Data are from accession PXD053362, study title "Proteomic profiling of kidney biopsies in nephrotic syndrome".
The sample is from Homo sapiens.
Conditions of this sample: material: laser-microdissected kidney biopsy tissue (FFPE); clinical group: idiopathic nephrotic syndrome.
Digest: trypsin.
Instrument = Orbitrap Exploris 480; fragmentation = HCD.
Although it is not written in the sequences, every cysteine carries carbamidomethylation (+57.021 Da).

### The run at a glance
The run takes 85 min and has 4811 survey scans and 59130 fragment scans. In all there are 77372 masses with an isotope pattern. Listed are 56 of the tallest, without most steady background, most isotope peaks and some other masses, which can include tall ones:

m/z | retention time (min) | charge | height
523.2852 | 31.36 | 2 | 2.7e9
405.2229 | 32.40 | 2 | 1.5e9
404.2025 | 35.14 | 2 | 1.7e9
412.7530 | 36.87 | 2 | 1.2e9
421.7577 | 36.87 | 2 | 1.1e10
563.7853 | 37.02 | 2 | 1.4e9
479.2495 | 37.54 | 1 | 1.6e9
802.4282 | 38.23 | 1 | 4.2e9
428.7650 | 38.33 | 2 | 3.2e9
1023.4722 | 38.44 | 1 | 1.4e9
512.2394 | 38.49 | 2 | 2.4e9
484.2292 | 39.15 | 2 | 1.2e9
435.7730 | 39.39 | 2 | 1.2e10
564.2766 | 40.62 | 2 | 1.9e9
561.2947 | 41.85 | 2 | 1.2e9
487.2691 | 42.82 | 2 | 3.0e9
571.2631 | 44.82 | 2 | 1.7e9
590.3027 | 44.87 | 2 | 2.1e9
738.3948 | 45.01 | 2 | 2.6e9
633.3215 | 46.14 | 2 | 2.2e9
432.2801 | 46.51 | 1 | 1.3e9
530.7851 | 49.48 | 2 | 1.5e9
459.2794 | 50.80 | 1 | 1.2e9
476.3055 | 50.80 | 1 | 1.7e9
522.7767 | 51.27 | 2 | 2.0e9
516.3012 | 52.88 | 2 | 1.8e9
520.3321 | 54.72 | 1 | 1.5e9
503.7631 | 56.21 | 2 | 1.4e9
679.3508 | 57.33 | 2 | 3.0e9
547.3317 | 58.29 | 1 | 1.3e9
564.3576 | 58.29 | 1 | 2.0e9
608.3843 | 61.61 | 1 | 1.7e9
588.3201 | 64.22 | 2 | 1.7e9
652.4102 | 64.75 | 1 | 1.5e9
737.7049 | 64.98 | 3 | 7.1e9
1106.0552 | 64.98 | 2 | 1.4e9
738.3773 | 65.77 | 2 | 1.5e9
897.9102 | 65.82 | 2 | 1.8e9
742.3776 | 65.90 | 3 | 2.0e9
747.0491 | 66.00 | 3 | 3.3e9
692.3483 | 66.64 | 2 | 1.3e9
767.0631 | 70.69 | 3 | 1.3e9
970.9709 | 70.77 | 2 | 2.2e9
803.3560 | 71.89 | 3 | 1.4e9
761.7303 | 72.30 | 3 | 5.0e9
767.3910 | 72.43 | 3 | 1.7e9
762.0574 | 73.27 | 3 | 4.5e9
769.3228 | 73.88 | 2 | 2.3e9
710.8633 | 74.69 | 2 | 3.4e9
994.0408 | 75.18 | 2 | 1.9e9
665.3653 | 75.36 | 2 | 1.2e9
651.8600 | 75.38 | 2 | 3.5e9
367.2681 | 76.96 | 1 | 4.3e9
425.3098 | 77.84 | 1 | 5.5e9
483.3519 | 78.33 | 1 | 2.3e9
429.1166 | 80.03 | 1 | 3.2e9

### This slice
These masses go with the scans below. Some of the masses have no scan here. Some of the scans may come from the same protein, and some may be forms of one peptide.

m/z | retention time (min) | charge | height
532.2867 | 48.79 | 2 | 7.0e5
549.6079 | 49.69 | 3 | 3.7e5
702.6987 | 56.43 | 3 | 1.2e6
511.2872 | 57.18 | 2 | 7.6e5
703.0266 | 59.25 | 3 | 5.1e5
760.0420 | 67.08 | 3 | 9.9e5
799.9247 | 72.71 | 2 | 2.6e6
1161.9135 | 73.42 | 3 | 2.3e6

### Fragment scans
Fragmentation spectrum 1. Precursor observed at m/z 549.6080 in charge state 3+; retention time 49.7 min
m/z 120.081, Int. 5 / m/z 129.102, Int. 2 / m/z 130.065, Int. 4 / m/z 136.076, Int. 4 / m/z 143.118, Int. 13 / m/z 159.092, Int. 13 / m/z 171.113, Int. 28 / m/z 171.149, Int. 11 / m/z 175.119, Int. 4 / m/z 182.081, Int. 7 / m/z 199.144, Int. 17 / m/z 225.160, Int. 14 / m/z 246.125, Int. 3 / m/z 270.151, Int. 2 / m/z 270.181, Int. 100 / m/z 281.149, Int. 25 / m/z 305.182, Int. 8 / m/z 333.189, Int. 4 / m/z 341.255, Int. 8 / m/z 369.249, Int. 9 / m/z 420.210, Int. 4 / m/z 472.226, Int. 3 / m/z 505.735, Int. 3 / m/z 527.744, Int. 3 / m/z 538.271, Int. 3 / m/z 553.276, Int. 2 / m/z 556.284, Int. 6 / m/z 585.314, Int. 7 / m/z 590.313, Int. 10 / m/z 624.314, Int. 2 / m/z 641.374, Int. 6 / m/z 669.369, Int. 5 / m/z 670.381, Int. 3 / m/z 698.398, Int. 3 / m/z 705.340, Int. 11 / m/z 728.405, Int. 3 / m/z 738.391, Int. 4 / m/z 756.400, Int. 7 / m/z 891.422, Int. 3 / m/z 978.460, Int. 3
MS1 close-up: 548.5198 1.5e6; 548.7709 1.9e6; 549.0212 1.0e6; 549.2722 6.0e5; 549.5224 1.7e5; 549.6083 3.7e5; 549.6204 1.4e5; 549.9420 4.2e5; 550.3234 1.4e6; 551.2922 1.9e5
Candidate peptides: not identified

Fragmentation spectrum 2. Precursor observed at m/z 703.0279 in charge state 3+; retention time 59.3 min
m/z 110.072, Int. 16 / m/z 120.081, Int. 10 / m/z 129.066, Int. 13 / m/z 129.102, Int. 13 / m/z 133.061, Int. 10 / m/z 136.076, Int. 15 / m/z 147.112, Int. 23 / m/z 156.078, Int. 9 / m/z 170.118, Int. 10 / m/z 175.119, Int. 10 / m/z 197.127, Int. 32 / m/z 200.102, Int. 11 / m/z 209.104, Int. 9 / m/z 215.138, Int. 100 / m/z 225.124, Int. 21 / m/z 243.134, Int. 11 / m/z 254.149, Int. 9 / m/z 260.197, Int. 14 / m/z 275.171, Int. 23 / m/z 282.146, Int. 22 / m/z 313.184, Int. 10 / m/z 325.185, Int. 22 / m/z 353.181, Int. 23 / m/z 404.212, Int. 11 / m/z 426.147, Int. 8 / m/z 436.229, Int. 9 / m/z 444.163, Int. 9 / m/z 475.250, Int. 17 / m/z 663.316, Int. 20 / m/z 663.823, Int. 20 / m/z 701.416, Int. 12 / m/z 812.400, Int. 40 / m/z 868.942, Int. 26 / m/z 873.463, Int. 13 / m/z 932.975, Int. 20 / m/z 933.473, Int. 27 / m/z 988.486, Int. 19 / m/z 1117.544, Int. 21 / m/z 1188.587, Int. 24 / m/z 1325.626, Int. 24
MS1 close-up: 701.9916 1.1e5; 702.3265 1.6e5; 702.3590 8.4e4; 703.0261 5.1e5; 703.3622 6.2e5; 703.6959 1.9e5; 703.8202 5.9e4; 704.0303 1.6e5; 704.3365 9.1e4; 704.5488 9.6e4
Candidate peptides:
* EIGAIAQVHAEN[Deamidated]GDLIAEGAK (prob. 0.99)
Assignments:
110.07	Imm-H
129.07	GA internal
129.10	y1-18
147.11	y1
200.10	AQ internal
209.10	HA internal
215.14	a2
225.12	b2-18
243.13	b2
275.17	y3
282.15	b3-18
313.18	IAQ internal
353.18	b4-18
404.21	y4
436.23	AQVH internal
475.25	y5
663.32	y13^2
663.82	y13^2 13C
701.42	y7
812.40	y16^2
868.94	y17^2
873.46	y9
932.98	y19^2
933.47	y19^2 13C
988.49	y10
1117.54	y11
1188.59	y12
1325.63	y13

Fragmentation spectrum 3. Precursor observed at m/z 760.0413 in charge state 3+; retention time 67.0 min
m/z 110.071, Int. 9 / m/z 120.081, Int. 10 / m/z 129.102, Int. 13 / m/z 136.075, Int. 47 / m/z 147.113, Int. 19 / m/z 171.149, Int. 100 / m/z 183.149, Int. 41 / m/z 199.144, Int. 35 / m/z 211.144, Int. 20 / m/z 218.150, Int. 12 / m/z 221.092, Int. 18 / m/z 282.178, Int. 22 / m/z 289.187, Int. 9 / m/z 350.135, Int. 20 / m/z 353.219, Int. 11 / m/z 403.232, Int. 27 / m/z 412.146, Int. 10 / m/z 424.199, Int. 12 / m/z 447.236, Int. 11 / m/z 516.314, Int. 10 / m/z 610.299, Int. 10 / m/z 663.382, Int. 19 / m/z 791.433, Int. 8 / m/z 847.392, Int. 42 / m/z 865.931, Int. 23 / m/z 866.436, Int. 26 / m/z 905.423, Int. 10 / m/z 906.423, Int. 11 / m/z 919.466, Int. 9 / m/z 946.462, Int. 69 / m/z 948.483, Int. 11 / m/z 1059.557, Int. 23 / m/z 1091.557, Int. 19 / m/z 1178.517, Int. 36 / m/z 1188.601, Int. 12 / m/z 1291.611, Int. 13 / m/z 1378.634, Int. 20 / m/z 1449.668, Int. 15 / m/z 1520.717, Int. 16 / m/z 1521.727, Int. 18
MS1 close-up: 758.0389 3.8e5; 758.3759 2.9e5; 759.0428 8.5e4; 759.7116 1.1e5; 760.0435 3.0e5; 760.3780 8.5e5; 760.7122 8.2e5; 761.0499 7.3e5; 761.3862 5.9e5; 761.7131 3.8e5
Candidate peptides:
* VVYGEPIAASLGTDGTHYWNK (prob. 0.99)
Assignments:
110.07	Imm-H
129.10	y1-18
136.08	Imm-Y
147.11	y1
171.15	a2
183.15	PI-28 internal
199.14	b2
211.14	PI internal
221.09	YG internal
350.14	YGE internal
353.22	PIAA internal
447.24	y3
610.30	y4
865.93	y16^2
866.44	y16^2 13C
905.42	y7
906.42	y7 13C
1178.52	y10
1291.61	y11
1378.63	y12
1449.67	y13
1520.72	y14
1521.73	y14 13C

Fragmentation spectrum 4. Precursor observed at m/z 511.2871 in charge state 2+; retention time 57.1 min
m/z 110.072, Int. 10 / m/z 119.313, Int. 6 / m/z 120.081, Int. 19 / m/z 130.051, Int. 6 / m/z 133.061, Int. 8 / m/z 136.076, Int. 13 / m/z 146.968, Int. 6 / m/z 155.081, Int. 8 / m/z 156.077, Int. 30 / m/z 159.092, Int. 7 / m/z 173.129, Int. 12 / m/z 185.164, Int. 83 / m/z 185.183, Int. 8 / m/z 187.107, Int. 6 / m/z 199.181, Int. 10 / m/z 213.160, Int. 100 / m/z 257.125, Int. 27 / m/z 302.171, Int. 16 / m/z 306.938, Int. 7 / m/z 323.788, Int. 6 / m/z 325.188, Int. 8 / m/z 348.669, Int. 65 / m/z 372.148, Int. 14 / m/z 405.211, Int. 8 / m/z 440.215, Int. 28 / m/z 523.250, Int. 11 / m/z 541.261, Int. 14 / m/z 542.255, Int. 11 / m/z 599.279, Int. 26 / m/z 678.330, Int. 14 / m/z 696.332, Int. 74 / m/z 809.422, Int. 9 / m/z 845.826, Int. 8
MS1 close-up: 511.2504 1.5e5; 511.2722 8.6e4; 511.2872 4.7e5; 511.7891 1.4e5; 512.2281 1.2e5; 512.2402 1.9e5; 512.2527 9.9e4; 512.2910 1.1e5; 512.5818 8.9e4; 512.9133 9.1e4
Candidate peptides:
* LVLPGGIDTH (prob. 0.99)
Assignments:
110.07	Imm-H
155.08	PG internal
156.08	y1
185.16	a2
213.16	b2
257.13	y2
325.19	LPGG internal
348.67	y7^2
372.15	y3
405.21	y8^2
440.22	PGGID internal
541.26	PGGIDT internal
542.26	y5
599.28	y6
696.33	y7
809.42	y8

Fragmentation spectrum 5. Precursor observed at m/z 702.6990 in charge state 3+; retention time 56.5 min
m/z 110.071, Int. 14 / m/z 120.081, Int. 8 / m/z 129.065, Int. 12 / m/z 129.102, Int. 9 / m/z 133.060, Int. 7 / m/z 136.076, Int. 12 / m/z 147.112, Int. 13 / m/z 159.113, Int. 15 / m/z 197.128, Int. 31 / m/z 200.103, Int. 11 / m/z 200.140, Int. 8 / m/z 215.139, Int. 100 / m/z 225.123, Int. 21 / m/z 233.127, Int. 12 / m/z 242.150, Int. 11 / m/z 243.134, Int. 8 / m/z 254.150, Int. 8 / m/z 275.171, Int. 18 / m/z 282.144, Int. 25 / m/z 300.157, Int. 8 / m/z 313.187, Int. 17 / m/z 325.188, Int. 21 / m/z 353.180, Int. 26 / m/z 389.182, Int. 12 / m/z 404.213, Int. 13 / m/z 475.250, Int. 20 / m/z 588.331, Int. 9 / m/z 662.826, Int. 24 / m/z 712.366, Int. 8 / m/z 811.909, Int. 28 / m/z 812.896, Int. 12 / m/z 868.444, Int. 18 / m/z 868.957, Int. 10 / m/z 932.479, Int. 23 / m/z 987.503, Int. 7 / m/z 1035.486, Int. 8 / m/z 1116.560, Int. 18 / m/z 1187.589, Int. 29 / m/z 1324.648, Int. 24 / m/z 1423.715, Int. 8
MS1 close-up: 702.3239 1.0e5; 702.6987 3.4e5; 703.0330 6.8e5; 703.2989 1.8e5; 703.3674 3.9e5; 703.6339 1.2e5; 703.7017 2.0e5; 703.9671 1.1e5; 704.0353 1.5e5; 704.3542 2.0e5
Compared with scan 2, the neutral mass is about 0.99 Da lighter. Shared peaks include that scan's b2, y1, y3, y4 and y5. Moved by the same mass, divided by the ion's charge: scan 2's y10 to 987.50, y11 to 1116.56, y12 to 1187.59, y13 to 1324.65, y13^2 to 662.83.
Candidate peptides:
* EIGAIAQVHAENGDLIAEGAK (prob. 0.99)
Assignments:
110.07	Imm-H
129.07	GA internal
129.10	y1-18
147.11	y1
200.10	AQ internal
200.14	y2-18
215.14	a2
225.12	b2-18
242.15	IGA internal
243.13	b2
275.17	y3
282.14	b3-18
300.16	b3
313.19	IAQ internal
353.18	b4-18
404.21	y4
475.25	y5
588.33	y6
662.83	y13^2
712.37	y14^2
811.91	y16^2
868.44	y17^2
932.48	y19^2
987.50	y10
1116.56	y11
1187.59	y12
1324.65	y13
1423.72	y14

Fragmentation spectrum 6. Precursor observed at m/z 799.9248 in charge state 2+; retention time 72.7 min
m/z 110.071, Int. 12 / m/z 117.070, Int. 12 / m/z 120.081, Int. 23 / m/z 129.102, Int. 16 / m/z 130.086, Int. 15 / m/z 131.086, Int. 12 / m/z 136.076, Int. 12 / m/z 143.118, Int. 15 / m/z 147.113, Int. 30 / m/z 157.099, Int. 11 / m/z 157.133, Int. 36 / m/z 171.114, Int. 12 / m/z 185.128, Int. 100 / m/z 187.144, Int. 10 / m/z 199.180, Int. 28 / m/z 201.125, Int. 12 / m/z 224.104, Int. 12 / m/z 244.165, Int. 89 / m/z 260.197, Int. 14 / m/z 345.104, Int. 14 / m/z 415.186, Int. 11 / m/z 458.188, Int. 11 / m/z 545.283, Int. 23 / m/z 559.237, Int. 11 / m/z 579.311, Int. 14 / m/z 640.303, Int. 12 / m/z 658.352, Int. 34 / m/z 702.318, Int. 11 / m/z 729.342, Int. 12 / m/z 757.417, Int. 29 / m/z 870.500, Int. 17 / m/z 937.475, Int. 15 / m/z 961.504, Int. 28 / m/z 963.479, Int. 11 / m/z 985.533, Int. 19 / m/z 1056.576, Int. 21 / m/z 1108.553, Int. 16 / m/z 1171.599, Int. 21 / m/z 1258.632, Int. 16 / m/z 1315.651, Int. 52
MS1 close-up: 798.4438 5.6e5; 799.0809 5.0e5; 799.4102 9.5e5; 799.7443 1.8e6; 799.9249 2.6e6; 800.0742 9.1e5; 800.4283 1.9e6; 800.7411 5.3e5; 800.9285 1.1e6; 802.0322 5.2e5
Candidate peptides:
* IAVGSDADIVIWDPK (prob. 0.99)
Assignments:
129.10	y1-18
130.09	y1-17
143.12	AV-28 internal
147.11	y1
157.10	VG internal
157.13	a2
171.11	AV internal
185.13	b2
244.17	y2
658.35	y5
729.34	b8
757.42	y6
870.50	y7
985.53	y8
1056.58	y9
1171.60	y10
1258.63	y11
1315.65	y12

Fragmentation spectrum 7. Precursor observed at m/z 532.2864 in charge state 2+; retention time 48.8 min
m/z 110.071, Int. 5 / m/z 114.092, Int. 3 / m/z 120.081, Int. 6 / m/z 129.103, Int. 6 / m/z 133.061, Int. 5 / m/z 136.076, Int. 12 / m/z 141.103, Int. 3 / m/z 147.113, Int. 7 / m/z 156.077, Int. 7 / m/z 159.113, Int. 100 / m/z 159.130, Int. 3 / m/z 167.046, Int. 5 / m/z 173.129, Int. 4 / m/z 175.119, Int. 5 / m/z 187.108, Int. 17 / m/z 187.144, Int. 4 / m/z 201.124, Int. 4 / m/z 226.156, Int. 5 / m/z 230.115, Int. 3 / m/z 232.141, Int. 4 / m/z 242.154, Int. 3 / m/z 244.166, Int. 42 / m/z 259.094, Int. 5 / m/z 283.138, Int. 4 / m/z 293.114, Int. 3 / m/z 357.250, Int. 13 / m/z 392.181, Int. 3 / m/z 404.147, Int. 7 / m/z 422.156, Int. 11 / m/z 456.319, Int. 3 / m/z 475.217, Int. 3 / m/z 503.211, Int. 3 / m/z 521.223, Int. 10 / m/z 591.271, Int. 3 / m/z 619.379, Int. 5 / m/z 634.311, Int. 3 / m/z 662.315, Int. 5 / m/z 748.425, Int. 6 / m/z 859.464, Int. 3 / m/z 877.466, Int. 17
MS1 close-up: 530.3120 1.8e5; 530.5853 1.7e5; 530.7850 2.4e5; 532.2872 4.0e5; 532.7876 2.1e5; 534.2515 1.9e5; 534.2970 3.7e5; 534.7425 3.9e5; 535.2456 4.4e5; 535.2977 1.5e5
Candidate peptides:
* SVEEYVLPK (prob. 0.99)
Assignments:
129.10	y1-18
136.08	Imm-Y
147.11	y1
159.11	a2
187.11	b2
226.16	y2-18
244.17	y2
259.09	EE internal
293.11	EY internal
357.25	y3
392.18	EYV internal
404.15	EEY-18 internal
422.16	EEY internal
456.32	y4
521.22	VEEY internal
619.38	y5
748.43	y6
859.46	y7-18
877.47	y7

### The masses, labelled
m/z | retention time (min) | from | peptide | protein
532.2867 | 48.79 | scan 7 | SVEEYVLPK | A2ML1
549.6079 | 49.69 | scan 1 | unassigned | -
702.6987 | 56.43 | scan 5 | EIGAIAQVHAENGDLIAEGAK | DPYS
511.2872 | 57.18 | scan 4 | LVLPGGIDTH | DPYS
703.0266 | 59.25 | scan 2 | EIGAIAQVHAEN[Deamidated]GDLIAEGAK | DPYS
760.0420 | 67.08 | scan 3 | VVYGEPIAASLGTDGTHYWNK | DPYS
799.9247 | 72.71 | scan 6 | IAVGSDADIVIWDPK | DPYS
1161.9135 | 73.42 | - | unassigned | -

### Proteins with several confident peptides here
- Scans 2, 3, 4, 5 and 6: 4 peptides of Dihydropyrimidinase (DPYS, Q14117). These scans cover residues 58-67, 184-204, 267-287 and 395-409 of its 519 residues.